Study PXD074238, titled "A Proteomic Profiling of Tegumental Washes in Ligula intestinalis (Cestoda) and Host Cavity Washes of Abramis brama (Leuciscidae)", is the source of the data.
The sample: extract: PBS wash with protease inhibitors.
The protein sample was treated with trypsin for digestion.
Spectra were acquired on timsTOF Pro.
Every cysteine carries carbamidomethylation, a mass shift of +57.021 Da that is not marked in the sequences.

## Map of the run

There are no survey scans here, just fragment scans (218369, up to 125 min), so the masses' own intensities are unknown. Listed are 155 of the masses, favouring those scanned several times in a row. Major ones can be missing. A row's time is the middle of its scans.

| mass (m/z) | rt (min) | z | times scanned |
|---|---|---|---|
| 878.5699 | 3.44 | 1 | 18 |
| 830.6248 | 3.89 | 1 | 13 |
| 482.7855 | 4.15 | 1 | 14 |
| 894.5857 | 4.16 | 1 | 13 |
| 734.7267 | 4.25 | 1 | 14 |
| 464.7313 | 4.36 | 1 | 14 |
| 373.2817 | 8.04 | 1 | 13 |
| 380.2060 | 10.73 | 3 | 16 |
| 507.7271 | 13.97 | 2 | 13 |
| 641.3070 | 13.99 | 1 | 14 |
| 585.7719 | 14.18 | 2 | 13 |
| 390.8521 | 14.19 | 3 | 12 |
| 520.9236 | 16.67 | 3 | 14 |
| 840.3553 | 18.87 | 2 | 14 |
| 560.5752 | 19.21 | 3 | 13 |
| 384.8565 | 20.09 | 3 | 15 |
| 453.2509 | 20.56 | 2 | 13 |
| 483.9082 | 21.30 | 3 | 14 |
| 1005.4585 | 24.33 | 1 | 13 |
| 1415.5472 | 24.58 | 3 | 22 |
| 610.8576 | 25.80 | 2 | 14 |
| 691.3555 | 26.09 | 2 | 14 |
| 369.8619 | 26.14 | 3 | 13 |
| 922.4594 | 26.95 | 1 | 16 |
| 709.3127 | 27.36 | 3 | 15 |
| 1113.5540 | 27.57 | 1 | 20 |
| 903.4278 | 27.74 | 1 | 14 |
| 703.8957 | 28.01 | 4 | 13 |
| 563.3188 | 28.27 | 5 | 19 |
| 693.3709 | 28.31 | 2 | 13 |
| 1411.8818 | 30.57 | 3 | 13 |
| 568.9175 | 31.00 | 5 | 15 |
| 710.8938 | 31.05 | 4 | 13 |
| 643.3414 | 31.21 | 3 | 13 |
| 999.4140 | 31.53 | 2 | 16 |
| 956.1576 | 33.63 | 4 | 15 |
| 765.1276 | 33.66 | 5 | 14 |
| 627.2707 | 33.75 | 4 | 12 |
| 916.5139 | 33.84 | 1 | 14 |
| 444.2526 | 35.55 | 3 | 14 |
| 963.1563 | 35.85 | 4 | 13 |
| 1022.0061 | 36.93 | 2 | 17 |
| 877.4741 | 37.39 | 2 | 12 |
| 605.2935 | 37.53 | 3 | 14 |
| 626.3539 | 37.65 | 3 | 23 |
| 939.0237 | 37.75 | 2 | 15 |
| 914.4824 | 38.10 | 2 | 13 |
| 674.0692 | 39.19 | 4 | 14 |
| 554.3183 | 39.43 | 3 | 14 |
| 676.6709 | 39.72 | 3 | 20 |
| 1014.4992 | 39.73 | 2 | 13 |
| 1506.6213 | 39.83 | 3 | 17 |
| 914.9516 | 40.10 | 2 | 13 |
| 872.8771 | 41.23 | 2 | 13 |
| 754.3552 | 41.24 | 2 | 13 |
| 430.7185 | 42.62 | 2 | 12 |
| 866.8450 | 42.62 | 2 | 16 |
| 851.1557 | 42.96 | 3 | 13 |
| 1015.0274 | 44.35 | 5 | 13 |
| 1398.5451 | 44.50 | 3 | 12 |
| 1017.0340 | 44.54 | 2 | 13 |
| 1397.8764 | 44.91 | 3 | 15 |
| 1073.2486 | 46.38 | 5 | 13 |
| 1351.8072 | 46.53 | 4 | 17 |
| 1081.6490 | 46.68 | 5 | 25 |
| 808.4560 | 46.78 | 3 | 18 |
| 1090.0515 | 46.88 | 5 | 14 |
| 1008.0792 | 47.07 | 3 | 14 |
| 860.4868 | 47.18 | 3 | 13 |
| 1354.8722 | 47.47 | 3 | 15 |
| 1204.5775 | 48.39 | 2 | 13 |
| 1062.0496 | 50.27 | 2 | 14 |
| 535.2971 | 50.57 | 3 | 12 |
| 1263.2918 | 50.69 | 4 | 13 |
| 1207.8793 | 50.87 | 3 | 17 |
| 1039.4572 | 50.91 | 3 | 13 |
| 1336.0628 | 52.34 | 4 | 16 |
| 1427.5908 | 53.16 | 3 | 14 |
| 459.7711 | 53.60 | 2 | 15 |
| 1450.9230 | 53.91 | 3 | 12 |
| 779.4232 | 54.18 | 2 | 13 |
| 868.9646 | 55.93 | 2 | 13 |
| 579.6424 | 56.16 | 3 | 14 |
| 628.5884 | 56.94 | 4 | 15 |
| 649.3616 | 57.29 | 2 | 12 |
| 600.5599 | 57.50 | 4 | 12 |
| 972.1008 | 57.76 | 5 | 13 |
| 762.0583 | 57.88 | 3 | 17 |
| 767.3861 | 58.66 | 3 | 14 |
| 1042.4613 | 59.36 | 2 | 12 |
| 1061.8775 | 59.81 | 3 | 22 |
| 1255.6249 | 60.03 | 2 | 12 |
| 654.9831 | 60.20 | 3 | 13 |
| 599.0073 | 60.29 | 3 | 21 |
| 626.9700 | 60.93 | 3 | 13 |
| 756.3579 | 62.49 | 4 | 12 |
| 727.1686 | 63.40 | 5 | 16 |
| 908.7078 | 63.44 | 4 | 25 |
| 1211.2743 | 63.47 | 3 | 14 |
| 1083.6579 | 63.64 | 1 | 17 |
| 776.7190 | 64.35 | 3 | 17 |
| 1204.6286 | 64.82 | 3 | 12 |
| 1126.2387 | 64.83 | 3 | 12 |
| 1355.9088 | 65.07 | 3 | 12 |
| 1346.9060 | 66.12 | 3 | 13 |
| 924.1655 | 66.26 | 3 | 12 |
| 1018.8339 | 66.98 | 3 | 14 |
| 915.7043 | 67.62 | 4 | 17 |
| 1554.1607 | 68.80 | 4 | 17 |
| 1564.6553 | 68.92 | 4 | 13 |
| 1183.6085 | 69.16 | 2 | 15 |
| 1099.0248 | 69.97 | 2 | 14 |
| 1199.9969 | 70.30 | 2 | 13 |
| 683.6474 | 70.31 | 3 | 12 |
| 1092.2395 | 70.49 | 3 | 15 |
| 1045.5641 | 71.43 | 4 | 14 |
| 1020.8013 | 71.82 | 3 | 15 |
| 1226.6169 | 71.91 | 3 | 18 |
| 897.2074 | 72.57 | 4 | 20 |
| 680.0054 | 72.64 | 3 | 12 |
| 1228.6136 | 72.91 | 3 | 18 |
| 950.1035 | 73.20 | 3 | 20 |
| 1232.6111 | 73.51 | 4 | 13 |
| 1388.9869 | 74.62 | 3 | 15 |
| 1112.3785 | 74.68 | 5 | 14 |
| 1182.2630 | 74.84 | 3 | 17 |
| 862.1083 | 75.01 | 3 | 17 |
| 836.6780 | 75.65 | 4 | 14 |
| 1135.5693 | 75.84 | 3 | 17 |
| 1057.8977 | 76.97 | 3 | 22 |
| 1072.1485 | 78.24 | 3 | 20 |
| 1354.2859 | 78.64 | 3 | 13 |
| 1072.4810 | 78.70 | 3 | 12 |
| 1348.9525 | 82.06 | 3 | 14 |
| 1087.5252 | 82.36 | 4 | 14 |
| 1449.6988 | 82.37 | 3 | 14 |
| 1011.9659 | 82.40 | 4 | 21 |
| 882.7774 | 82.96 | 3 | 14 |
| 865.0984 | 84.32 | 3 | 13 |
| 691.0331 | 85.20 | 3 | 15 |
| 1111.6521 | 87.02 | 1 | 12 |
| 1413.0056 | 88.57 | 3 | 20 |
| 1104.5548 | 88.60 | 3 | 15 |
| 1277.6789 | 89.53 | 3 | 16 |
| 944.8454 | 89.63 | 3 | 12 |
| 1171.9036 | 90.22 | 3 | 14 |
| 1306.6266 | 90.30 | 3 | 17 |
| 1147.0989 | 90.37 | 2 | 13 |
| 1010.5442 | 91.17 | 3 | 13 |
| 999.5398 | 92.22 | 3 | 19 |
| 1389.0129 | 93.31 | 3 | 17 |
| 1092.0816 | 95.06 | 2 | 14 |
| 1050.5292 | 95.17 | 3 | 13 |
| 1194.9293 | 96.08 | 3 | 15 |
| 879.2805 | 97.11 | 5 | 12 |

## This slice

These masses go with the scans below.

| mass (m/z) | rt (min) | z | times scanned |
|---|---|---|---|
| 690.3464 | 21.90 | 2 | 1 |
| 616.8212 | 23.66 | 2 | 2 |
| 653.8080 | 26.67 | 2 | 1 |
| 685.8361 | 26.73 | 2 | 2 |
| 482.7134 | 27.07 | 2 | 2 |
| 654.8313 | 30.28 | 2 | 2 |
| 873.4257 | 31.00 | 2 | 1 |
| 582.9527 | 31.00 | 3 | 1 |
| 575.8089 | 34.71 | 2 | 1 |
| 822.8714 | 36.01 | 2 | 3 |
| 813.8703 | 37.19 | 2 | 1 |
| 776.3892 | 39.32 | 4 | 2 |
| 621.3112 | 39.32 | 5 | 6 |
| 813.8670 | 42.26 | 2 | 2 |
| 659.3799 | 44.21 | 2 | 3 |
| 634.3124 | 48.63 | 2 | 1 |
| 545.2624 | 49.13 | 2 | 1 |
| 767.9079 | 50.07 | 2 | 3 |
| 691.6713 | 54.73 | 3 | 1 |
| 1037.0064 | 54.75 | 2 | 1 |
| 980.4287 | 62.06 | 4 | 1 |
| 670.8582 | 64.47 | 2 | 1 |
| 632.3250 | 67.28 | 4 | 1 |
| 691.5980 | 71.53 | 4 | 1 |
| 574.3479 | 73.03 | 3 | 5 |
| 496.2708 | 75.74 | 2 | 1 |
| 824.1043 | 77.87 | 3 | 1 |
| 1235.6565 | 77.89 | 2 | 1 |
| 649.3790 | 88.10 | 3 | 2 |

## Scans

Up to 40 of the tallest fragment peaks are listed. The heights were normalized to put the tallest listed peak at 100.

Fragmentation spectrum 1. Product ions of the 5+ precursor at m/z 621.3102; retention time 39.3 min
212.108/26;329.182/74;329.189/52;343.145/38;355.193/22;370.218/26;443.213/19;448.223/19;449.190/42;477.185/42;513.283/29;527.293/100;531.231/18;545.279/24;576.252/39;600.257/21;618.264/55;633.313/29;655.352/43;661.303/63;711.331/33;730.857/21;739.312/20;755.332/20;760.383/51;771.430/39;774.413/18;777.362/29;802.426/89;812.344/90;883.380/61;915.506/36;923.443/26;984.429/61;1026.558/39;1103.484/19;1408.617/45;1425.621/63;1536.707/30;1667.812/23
Interpretation: ALSDHHVYLEGTLLKPNMVTAGHSCSHK
Match confidence: highly likely
Could also be: none
Labelled peaks:
531.231	y(4)
618.264	y(5)
755.332	y(6)
812.344	y(7)
883.380	y(8)
984.429	y(9)
1425.621	y(13)
777.362	y(14)++
661.303	b(6)
923.443	b(8)
600.257	y(5)-H2O
1408.617	y(13)-NH3
1536.707	y(14)-NH3
329.182	int VTAG
477.185	int SDHH
513.283	int HVYL

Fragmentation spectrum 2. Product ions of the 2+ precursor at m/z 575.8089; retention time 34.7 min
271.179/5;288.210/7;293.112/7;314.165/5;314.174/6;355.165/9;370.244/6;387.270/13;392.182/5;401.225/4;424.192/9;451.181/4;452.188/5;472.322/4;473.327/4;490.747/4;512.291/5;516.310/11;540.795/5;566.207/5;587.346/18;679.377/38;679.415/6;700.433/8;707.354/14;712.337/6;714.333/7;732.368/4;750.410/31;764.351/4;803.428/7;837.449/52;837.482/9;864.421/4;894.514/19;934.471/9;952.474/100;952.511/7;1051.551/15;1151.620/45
Interpretation: VVDSAYEVIR
Match confidence: almost certain
Could also be: none
Labelled peaks:
387.270	y(3)
516.310	y(4)
679.377	y(5)
750.410	y(6)
837.449	y(7)
952.474	y(8)
1051.551	y(9)
314.174	b(3)
764.351	b(7)
271.179	y(2)-NH3
370.244	y(3)-NH3
934.471	y(8)-H2O
293.112	int YE
392.182	int YEV
451.181	int SAYE

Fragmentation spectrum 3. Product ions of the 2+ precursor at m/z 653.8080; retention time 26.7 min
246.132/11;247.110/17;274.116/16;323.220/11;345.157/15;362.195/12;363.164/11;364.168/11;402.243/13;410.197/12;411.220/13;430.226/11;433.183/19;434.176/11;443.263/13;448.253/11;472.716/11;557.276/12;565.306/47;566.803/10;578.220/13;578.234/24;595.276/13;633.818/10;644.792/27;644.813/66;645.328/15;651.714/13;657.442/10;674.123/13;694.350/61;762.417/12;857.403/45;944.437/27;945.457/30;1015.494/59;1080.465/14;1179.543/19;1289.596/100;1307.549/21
Interpretation: QYASYEYVQR
Match confidence: almost certain
Could also be: none
Labelled peaks:
402.243	y(3)
565.306	y(4)
694.350	y(5)
857.403	y(6)
944.437	y(7)
1015.494	y(8)
363.164	b(3)
274.116	b(2)-H2O
345.157	b(3)-H2O
644.792	precursor-H2O++

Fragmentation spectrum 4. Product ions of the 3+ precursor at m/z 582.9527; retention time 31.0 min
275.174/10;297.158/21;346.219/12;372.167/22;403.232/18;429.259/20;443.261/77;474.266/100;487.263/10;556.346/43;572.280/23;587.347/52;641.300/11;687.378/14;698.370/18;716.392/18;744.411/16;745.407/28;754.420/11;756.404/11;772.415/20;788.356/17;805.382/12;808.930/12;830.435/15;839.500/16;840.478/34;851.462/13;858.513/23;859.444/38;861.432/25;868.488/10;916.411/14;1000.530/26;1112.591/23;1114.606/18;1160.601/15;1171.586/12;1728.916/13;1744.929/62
Interpretation: YAHLSSEQNEIAIDR isolated at M+1
Match confidence: almost certain
Could also be: none
Labelled peaks:
403.232	y(3)
474.266	y(4)
587.347	y(5)
716.392	y(6)
830.435	y(7)
372.167	b(3)
572.280	b(5)
788.356	b(7)
916.411	b(8)
641.300	b(6)-H2O

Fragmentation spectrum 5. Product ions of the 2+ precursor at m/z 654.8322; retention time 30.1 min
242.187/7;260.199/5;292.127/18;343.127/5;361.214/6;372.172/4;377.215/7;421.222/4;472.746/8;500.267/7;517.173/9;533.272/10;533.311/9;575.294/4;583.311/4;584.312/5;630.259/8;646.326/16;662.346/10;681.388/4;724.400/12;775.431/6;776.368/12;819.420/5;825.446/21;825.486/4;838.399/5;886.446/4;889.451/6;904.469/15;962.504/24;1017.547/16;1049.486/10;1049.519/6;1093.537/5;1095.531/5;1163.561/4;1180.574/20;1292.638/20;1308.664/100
Interpretation: KSGFIEEEELK
Match confidence: almost certain
Could also be: none
Labelled peaks:
260.199	y(2)
776.368	y(6)
889.451	y(7)
1093.537	y(9)
1180.574	y(10)
533.311	b(5)
662.346	b(6)
1049.486	b(9)
242.187	y(2)-H2O
500.267	y(4)-H2O
1163.561	y(10)-NH3
646.326	precursor-NH3++
1308.664	precursor
292.127	int SGF

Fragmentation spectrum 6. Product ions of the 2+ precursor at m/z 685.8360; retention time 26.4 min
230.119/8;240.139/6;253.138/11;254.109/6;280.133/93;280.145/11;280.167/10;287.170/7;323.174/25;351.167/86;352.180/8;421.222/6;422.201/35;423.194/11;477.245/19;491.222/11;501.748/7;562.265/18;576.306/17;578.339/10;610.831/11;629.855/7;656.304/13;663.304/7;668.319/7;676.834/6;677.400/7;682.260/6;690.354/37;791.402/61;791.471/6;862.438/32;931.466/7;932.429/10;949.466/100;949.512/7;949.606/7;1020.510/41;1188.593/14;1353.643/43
Interpretation: [+27.9949]-PGPAASATNVGASSR
Match confidence: highly likely
Could also be: none
Labelled peaks:
477.245	y(5)
576.306	y(6)
690.354	y(7)
791.402	y(8)
862.438	y(9)
949.466	y(10)
1020.510	y(11)
1188.593	y(13)
280.133	b(3)
351.167	b(4)
422.201	b(5)
931.466	y(10)-H2O
932.429	y(10)-NH3
501.748	y(11)-H2O++
491.222	b(6)-H2O
562.265	b(7)-H2O
663.304	b(8)-H2O
323.174	a(4)
676.834	precursor-H2O++

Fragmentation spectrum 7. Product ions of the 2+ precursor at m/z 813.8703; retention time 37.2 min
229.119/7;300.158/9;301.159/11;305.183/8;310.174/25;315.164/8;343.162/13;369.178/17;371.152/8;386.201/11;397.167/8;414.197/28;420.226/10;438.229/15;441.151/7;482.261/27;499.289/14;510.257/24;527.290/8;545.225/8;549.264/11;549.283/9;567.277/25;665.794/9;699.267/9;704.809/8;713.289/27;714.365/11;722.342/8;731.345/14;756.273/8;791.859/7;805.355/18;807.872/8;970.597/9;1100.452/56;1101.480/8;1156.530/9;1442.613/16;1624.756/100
Interpretation: ALDNLD[-18.0106]GTDYEQYK
Match confidence: less likely
Could also be: ALDNLDGTD[-18.0106]YEQYK [less likely]; ALDNLDGT[-18.0106]DYEQYK [less likely]
Labelled peaks (first sequence):
310.174	y(2)
438.229	y(3)
567.277	y(4)
1100.452	y(9)
1442.613	y(12)
300.158	b(3)
414.197	b(4)
527.290	b(5)
420.226	y(3)-H2O
549.264	y(4)-H2O
713.289	y(12)-NH3++
397.167	b(4)-NH3
510.257	b(5)-NH3
386.201	a(4)
499.289	a(5)
805.355	precursor-NH3++
229.119	int LD
343.162	int LDN
369.178	int LD[-18.0106]GT

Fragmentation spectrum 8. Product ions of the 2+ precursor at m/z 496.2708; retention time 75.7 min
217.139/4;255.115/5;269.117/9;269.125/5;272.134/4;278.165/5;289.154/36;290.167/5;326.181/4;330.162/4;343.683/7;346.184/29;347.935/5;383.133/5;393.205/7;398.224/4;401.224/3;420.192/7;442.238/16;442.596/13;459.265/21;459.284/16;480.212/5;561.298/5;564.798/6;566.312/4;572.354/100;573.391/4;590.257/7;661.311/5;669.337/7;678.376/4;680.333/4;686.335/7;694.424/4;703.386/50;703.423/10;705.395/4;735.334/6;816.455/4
Interpretation: [+27.9949]-FIMLLGNR
Match confidence: highly likely
Could also be: none
Labelled peaks:
346.184	y(3)
459.265	y(4)
572.354	y(5)
289.154	b(2)
420.192	b(3)
703.386	b(6)
272.134	y(2)-NH3
442.238	y(4)-NH3
278.165	y(5)-NH3++
343.683	y(6)-NH3++

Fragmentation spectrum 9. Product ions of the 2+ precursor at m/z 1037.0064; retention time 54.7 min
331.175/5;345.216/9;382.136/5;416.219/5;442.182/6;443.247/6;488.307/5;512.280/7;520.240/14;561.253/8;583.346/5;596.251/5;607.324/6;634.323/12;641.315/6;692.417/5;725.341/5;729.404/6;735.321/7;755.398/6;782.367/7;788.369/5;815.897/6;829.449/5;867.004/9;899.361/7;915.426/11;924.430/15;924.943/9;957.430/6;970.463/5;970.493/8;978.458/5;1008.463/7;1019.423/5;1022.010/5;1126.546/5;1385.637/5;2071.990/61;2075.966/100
Interpretation: ILSESEIDTHLMALTERD
Match confidence: about even
Could also be: none
Labelled peaks:
520.240	y(4)
815.897	y(14)++
443.247	b(4)
970.493	b(17)++
915.426	y(16)-NH3++
512.280	b(5)-H2O
641.315	b(6)-H2O
970.463	b(9)-H2O

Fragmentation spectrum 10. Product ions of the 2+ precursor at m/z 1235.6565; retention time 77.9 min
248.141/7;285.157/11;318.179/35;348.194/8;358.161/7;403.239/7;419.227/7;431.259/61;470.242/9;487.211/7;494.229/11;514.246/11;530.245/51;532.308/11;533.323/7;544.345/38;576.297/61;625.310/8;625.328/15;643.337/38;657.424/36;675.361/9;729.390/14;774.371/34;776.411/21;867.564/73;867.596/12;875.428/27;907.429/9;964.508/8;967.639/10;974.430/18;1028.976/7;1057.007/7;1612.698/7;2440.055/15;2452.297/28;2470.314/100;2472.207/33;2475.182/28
Interpretation: TELDALMTDETIGNVPILILGNK
Match confidence: highly likely
Could also be: none
Labelled peaks:
318.179	y(3)
431.259	y(4)
544.345	y(5)
657.424	y(6)
867.564	y(8)
530.245	b(5)
643.337	b(6)
774.371	b(7)
875.428	b(8)
625.328	b(6)-H2O
2470.314	precursor
285.157	int IGN
358.161	int ELD

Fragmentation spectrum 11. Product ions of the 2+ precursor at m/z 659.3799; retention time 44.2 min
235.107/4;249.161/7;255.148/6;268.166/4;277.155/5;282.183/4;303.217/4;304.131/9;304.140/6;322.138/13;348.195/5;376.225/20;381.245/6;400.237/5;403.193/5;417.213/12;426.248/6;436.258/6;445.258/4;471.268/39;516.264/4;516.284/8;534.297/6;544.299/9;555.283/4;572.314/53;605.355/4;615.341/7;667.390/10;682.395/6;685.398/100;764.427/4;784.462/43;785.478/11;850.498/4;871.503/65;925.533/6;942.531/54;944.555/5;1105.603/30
Interpretation: VLYASVLTAQPR
Match confidence: almost certain
Could also be: none
Labelled peaks:
400.237	y(3)
471.268	y(4)
572.314	y(5)
685.398	y(6)
784.462	y(7)
871.503	y(8)
436.258	y(8)++
942.531	y(9)
1105.603	y(10)
376.225	b(3)
534.297	b(5)
255.148	y(2)-NH3
555.283	y(5)-NH3
667.390	y(6)-H2O
544.299	y(10)-H2O++
516.284	b(5)-H2O
615.341	b(6)-H2O
235.107	int YA
249.161	int LY-CO
277.155	int LY
304.131	int YAS-H2O
322.138	int YAS
348.195	int LYA

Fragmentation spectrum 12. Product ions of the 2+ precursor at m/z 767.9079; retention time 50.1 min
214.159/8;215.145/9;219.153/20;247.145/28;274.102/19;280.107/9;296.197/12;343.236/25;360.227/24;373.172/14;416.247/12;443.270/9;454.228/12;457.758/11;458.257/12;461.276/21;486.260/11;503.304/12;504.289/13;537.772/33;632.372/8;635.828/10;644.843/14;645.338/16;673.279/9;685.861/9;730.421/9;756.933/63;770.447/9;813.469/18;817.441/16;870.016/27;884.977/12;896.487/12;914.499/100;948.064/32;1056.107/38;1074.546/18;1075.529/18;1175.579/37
Interpretation: FVLTCPSNLGTGLR
Match confidence: highly likely
Could also be: none
Labelled peaks:
730.421	y(7)
817.441	y(8)
914.499	y(9)
457.758	y(9)++
1074.546	y(10)
537.772	y(10)++
1175.579	y(11)
644.843	y(12)++
247.145	b(2)
360.227	b(3)
461.276	b(4)
486.260	y(5)-NH3
896.487	y(9)-H2O
635.828	y(12)-H2O++
685.861	y(13)-NH3++
443.270	b(4)-H2O
219.153	a(2)
458.257	y(9)++ isotope

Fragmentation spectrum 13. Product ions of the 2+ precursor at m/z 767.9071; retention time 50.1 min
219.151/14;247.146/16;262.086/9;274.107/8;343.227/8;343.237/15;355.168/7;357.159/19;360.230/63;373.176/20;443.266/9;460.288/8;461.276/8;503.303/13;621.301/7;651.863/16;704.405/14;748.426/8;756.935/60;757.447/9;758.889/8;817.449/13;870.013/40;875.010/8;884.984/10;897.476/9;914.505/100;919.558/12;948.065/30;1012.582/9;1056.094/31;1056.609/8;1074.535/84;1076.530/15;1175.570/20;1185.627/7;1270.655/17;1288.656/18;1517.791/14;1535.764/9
Same precursor as scan 12 and at about the same time. Recurring here: scan 12's b(2), b(3), b(4), y(8), y(9), y(10) and y(11).
Interpretation: FVLTCPSNLGTGLR
Match confidence: highly likely
Could also be: none
Labelled peaks:
503.303	y(5)
817.449	y(8)
914.505	y(9)
1074.535	y(10)
1175.570	y(11)
1288.656	y(12)
247.146	b(2)
360.230	b(3)
461.276	b(4)
621.301	b(5)
897.476	y(9)-NH3
1270.655	y(12)-H2O
443.266	b(4)-H2O
219.151	a(2)
758.889	precursor-H2O++
262.086	int TC

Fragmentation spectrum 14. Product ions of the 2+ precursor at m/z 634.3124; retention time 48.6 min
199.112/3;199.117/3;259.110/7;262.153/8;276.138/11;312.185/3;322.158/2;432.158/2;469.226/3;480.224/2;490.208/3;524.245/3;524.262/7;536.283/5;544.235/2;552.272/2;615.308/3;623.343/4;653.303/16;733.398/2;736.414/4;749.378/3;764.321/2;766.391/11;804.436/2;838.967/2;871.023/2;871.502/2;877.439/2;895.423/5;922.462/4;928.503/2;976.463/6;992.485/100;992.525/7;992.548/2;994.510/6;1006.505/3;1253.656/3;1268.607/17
Interpretation: FQPEIEWYR
Match confidence: almost certain
Could also be: none
Labelled peaks:
524.262	y(3)
653.303	y(4)
766.391	y(5)
895.423	y(6)
992.485	y(7)
276.138	b(2)
615.308	b(5)
552.272	y(8)-NH3++
259.110	b(2)-NH3
469.226	int PEIE

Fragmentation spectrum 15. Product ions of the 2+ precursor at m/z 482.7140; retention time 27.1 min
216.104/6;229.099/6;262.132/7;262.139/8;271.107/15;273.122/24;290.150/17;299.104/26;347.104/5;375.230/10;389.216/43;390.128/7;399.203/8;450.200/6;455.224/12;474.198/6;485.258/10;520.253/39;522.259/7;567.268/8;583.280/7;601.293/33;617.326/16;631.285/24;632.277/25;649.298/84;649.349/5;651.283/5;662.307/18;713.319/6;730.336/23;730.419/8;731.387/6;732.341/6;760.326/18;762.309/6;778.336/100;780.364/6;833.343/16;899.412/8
Interpretation: WEEMVDR
Match confidence: highly likely
Could also be: none
Labelled peaks:
290.150	y(2)
389.216	y(3)
520.253	y(4)
649.298	y(5)
778.336	y(6)
273.122	y(2)-NH3
631.285	y(5)-H2O
632.277	y(5)-NH3
760.326	y(6)-H2O
474.198	precursor-NH3++

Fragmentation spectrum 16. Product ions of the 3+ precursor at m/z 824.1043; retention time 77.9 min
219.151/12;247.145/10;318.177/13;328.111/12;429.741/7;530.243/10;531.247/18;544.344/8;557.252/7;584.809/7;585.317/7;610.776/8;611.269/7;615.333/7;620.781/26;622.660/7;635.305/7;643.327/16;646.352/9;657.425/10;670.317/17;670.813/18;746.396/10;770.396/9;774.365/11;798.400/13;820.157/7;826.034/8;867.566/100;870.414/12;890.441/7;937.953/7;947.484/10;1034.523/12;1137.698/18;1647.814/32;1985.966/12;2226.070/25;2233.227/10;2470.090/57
The same neutral mass as scan 10, in a different charge state and at about the same time. Shared peaks include that scan's b(5), b(6), b(7), y(3), y(5), y(6) and y(8).
Interpretation: TELDALMTDETIGNVPILILGNK
Match confidence: highly likely
Could also be: none
Labelled peaks:
318.177	y(3)
544.344	y(5)
657.425	y(6)
867.566	y(8)
1137.698	y(11)
530.243	b(5)
643.327	b(6)
774.365	b(7)
615.333	a(6)

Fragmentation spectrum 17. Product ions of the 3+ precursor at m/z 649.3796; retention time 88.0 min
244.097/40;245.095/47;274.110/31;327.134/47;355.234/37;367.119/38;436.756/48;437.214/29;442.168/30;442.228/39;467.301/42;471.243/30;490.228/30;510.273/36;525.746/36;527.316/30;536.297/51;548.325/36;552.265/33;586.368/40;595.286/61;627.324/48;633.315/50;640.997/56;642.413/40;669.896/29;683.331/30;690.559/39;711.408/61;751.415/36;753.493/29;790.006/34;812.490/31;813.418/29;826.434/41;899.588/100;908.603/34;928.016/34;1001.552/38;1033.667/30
Interpretation: not identified

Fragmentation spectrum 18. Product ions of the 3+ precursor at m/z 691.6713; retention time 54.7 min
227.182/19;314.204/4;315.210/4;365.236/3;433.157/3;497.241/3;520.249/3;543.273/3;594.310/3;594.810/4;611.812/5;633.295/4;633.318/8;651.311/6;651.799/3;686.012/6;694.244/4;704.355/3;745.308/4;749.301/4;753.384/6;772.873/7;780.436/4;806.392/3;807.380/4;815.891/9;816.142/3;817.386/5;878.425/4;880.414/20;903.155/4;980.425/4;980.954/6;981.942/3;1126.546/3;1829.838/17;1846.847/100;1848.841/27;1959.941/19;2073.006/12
Interpretation: ILSESEIDTHLMALTERD
Match confidence: highly likely
Could also be: none
Labelled peaks:
633.318	y(5)
704.355	y(6)
543.273	y(9)++
651.311	y(11)++
815.891	y(14)++
880.414	y(15)++
1846.847	y(16)
1959.941	y(17)
314.204	b(3)
817.386	y(7)-H2O
807.380	y(14)-NH3++
1829.838	y(16)-NH3
2073.006	precursor
433.157	int SESE

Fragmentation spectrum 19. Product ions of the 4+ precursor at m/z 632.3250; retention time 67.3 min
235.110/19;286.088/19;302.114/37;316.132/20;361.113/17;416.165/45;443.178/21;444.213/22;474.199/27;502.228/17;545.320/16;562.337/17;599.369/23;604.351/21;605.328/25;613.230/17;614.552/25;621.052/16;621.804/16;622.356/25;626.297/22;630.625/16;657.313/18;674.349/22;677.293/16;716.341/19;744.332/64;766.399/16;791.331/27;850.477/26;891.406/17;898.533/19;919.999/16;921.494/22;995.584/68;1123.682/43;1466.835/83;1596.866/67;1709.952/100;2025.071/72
Interpretation: TVWDWELMNDIKPIWQRPAK
Match confidence: highly likely
Could also be: none
Labelled peaks:
599.369	y(5)
898.533	y(7)
995.584	y(8)
1123.682	y(9)
562.337	y(9)++
1596.866	y(13)
1709.952	y(14)
919.999	y(15)++
2025.071	y(16)
502.228	b(4)
474.199	int LMND

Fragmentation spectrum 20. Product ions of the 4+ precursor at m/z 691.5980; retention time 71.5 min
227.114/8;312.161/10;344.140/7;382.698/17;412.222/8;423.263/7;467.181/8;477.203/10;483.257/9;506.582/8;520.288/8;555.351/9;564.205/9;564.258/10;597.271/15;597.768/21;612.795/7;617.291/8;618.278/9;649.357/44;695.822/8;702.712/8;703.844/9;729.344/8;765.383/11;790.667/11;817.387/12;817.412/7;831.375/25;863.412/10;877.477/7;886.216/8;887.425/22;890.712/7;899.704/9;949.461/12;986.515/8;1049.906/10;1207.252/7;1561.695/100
Interpretation: DFVDHLDHVDPVDGVLLIDPEYLK
Match confidence: highly likely
Could also be: none
Labelled peaks:
423.263	y(3)
649.357	y(5)
382.698	y(6)++
877.477	y(7)
477.203	b(4)
597.271	b(10)++
1561.695	b(14)
887.425	b(16)++
597.768	b(10)++ isotope

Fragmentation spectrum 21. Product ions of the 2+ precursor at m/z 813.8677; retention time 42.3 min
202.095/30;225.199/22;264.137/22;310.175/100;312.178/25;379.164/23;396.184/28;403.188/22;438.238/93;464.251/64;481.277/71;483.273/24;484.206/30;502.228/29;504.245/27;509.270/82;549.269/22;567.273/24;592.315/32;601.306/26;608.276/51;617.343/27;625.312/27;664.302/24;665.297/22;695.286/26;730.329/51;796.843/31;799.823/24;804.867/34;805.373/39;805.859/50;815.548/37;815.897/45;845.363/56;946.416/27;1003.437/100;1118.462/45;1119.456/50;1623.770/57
Interpretation: ALD[-18.0106]NLDGTDYEQYK
Match confidence: highly likely
Could also be: none
Labelled peaks:
310.175	y(2)
438.238	y(3)
567.273	y(4)
730.329	y(5)
845.363	y(6)
946.416	y(7)
1003.437	y(8)
502.228	y(8)++
1118.462	y(9)
396.184	b(4)
509.270	b(5)
549.269	y(4)-H2O
264.137	b(3)-H2O
379.164	b(4)-NH3
664.302	b(7)-NH3
481.277	a(5)
804.867	precursor-H2O++
805.373	precursor-H2O++ isotope
1119.456	y(9) isotope

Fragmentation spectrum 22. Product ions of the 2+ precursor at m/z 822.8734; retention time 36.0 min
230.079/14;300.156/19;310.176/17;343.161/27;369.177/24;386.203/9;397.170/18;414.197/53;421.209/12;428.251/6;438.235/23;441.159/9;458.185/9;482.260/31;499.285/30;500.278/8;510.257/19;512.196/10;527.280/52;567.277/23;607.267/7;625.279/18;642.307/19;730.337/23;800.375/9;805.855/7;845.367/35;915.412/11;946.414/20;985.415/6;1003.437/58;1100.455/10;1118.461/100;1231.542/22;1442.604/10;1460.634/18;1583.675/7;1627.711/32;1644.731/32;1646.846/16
Against scan 21, the neutral mass is about 18.01 Da heavier. Recurring here: that scan's y(2), y(3), y(4), y(5), y(6), y(7), y(8) and y(9). Moved by the same mass: that scan's b(4) to 414.197, b(5) to 527.280.
Interpretation: ALDNLDGTDYEQYK
Match confidence: almost certain
Could also be: none
Labelled peaks:
310.176	y(2)
438.235	y(3)
567.277	y(4)
730.337	y(5)
845.367	y(6)
946.414	y(7)
1003.437	y(8)
1118.461	y(9)
1231.542	y(10)
1460.634	y(12)
300.156	b(3)
414.197	b(4)
527.280	b(5)
642.307	b(6)
800.375	b(8)
915.412	b(9)
421.209	y(3)-NH3
985.415	y(8)-H2O
1100.455	y(9)-H2O
607.267	y(10)-H2O++
1442.604	y(12)-H2O
397.170	b(4)-NH3
510.257	b(5)-NH3
625.279	b(6)-NH3
386.203	a(4)
499.285	a(5)
1644.731	precursor
343.161	int LDN
458.185	int DNLD

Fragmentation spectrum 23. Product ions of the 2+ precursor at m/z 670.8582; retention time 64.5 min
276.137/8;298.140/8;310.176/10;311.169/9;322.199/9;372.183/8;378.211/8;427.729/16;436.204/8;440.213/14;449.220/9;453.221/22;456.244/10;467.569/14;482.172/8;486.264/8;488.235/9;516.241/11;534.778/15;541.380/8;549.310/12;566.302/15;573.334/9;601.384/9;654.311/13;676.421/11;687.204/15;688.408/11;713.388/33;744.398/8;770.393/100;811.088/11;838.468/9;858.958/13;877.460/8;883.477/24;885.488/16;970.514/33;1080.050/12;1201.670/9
Interpretation: AAVESIGFIMFR
Match confidence: almost certain
Could also be: none
Labelled peaks:
453.221	y(3)
566.302	y(4)
713.388	y(5)
770.393	y(6)
883.477	y(7)
970.514	y(8)
436.204	y(3)-NH3
440.213	b(5)-H2O
449.220	int GFIM

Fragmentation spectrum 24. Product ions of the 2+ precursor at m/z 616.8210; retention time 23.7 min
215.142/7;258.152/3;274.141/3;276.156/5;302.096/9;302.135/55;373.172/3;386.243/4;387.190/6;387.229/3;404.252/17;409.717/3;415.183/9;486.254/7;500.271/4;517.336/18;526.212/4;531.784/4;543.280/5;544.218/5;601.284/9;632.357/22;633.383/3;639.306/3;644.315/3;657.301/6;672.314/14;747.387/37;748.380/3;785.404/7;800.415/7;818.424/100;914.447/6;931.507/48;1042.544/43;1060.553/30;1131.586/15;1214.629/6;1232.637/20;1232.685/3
Interpretation: ATEIGEDIKEK
Match confidence: more likely than not
Could also be: ATEGIEDIKEK [less likely]
Labelled peaks (first sequence):
276.156	y(2)
404.252	y(3)
517.336	y(4)
632.357	y(5)
818.424	y(7)
409.717	y(7)++
931.507	y(8)
1060.553	y(9)
302.135	b(3)
601.284	b(6)
386.243	y(3)-H2O
387.229	y(3)-NH3
800.415	y(7)-H2O
1042.544	y(9)-H2O
274.141	a(3)
1232.637	precursor
302.096	int GED
415.183	int IGED
486.254	int EDIK

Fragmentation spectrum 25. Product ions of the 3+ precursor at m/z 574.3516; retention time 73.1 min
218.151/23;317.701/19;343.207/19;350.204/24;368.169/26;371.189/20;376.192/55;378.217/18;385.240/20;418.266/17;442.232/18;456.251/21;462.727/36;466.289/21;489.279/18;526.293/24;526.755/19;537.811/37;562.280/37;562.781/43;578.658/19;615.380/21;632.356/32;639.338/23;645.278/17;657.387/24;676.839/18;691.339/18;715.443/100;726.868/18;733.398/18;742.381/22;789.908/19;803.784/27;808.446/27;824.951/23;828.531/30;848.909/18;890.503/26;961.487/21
Interpretation: RLEGVPQILILLSGGR
Match confidence: about even
Could also be: RLEGVPQLLILLSGGR [less likely]
Labelled peaks (first sequence):
376.192	y(4)
489.279	y(5)
715.443	y(7)
828.531	y(8)
456.251	b(4)

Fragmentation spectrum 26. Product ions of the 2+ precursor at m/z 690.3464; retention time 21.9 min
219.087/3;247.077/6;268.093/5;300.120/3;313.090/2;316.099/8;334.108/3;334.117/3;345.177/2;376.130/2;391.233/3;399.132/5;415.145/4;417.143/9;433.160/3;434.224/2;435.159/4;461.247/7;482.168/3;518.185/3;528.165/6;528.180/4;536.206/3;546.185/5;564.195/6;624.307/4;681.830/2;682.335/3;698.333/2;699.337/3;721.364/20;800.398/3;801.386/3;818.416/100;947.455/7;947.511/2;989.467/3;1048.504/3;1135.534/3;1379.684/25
Interpretation: KYVYQYTAESK
Match confidence: highly likely
Could also be: none
Labelled peaks:
434.224	y(4)
698.333	y(6)
989.467	y(8)
391.233	b(3)
345.177	y(3)-H2O
681.830	precursor-NH3++
1379.684	precursor
682.335	precursor-NH3++ isotope
Looks chimeric with: MDSTEPPYSQAR (2+, m/z 691.30): b(2) 247.077, b(3) 334.108, y(4) 461.247, b(5) 564.195, y(5) 624.307, y(6) 721.364, y(7) 818.416, y(8) 947.455, y(9) 1048.504, y(10) 1135.534

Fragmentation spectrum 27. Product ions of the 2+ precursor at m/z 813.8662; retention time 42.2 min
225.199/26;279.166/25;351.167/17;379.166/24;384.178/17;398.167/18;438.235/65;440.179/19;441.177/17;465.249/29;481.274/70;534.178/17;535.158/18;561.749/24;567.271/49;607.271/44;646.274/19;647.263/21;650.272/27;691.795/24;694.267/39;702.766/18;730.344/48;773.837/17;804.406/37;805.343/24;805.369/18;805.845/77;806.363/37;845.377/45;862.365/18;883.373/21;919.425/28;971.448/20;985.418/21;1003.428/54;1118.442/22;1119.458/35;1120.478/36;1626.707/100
Interpretation: ALD[-18.0106]NLDGTDYEQYK
Match confidence: less likely
Could also be: none
Labelled peaks:
438.235	y(3)
567.271	y(4)
730.344	y(5)
845.377	y(6)
1003.428	y(8)
1118.442	y(9)
985.418	y(8)-H2O
379.166	b(4)-NH3
607.271	b(6)-NH3
805.343	precursor-NH3++
440.179	int D[-18.0106]NLD

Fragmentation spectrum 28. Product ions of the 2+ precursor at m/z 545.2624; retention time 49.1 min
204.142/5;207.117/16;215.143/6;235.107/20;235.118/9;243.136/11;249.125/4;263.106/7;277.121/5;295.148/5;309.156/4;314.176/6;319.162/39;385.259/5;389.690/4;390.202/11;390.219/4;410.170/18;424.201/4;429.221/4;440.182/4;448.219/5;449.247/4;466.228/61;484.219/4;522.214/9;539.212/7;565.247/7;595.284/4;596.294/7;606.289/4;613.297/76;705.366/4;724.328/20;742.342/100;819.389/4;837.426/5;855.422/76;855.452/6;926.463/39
Interpretation: YAIEFFDGK
Match confidence: almost certain
Could also be: none
Labelled peaks:
319.162	y(3)
466.228	y(4)
613.297	y(5)
742.342	y(6)
855.422	y(7)
926.463	y(8)
235.107	b(2)
448.219	y(4)-H2O
595.284	y(5)-H2O
724.328	y(6)-H2O
606.289	b(5)-H2O
243.136	int IE
390.202	int IEF
410.170	int FFD
539.212	int EFFD

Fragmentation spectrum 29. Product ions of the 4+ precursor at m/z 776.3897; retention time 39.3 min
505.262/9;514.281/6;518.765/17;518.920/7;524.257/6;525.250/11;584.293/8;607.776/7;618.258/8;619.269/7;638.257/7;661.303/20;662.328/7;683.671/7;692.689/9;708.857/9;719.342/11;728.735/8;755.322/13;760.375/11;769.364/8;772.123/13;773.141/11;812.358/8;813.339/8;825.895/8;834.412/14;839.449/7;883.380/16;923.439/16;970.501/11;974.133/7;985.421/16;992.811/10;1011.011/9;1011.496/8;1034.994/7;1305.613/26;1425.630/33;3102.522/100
The same neutral mass as scan 1, at another charge and at about the same time. Recurring here: scan 1's b(6), b(8), y(5), y(6), y(7), y(8) and y(13).
Interpretation: ALSDHHVYLEGTLLKPNMVTAGHSCSHK
Match confidence: highly likely
Could also be: none
Labelled peaks:
618.258	y(5)
755.322	y(6)
812.358	y(7)
883.380	y(8)
607.776	y(11)++
1425.630	y(13)
524.257	b(5)
661.303	b(6)
760.375	b(7)
923.439	b(8)
518.765	b(9)++
662.328	b(12)++
839.449	b(15)++
1305.613	b(12)-H2O
772.123	precursor-NH3++++
3102.522	precursor

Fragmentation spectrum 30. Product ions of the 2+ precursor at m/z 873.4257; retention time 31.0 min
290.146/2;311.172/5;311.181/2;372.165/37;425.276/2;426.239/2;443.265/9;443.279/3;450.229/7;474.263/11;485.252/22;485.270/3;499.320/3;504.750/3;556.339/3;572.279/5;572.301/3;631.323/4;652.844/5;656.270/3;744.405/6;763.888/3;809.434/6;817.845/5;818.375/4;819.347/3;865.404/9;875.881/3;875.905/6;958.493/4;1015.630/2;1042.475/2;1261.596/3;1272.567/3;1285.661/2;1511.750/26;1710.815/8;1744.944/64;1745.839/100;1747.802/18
Interpretation: YAHLSSEQNEIAIDR
Match confidence: almost certain
Could also be: none
Labelled peaks:
290.146	y(2)
474.263	y(4)
958.493	y(8)
1261.596	y(11)
1511.750	y(13)
372.165	b(3)
485.252	b(4)
572.279	b(5)
1272.567	b(11)
1745.839	precursor

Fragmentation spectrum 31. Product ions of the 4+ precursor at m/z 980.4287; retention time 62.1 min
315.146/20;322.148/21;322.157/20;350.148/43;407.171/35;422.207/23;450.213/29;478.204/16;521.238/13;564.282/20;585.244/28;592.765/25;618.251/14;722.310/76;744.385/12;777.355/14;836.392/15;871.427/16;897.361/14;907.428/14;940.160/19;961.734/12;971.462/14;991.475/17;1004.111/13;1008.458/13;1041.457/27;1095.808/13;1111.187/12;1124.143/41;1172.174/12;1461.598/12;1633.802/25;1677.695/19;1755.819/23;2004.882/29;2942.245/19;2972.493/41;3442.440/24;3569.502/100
Interpretation: YWGAAAYLQTGYDDHWIIDTDYDNYAIHYSCR isolated at M+2
Match confidence: about even
Could also be: none
Labelled peaks:
585.244	y(4)
722.310	y(5)
1461.598	y(11)
1677.695	y(13)
350.148	b(2)
407.171	b(3)
478.204	b(4)
322.157	a(2)
450.213	a(4)
315.146	int WGA

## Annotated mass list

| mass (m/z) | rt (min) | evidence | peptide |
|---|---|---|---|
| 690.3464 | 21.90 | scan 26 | KYVYQYTAESK |
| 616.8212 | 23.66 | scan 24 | ATEIGEDIKEK (uncertain) |
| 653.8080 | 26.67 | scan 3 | QYASYEYVQR |
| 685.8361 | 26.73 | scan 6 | [+27.9949]-PGPAASATNVGASSR |
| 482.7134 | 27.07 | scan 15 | WEEMVDR |
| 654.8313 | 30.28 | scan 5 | KSGFIEEEELK |
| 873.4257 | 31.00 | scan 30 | YAHLSSEQNEIAIDR |
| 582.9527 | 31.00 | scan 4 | YAHLSSEQNEIAIDR isolated at M+1 |
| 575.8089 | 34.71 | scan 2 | VVDSAYEVIR |
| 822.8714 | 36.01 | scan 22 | ALDNLDGTDYEQYK |
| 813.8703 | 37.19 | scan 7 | ALDNLD[-18.0106]GTDYEQYK (site uncertain) |
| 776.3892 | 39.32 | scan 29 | ALSDHHVYLEGTLLKPNMVTAGHSCSHK |
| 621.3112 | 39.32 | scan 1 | ALSDHHVYLEGTLLKPNMVTAGHSCSHK |
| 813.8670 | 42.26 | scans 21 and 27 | ALD[-18.0106]NLDGTDYEQYK |
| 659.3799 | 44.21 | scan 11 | VLYASVLTAQPR |
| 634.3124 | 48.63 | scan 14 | FQPEIEWYR |
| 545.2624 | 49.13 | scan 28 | YAIEFFDGK |
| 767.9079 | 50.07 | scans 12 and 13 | FVLTCPSNLGTGLR |
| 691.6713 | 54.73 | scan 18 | ILSESEIDTHLMALTERD |
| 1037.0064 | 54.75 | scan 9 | ILSESEIDTHLMALTERD (uncertain) |
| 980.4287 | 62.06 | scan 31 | YWGAAAYLQTGYDDHWIIDTDYDNYAIHYSCR isolated at M+2 (uncertain) |
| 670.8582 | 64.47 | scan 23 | AAVESIGFIMFR |
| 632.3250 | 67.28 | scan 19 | TVWDWELMNDIKPIWQRPAK |
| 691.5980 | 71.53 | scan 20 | DFVDHLDHVDPVDGVLLIDPEYLK |
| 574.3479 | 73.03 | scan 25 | RLEGVPQILILLSGGR (I or L uncertain) |
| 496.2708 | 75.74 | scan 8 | [+27.9949]-FIMLLGNR |
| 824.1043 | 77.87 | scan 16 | TELDALMTDETIGNVPILILGNK |
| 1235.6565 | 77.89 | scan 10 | TELDALMTDETIGNVPILILGNK |
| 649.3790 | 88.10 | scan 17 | no label |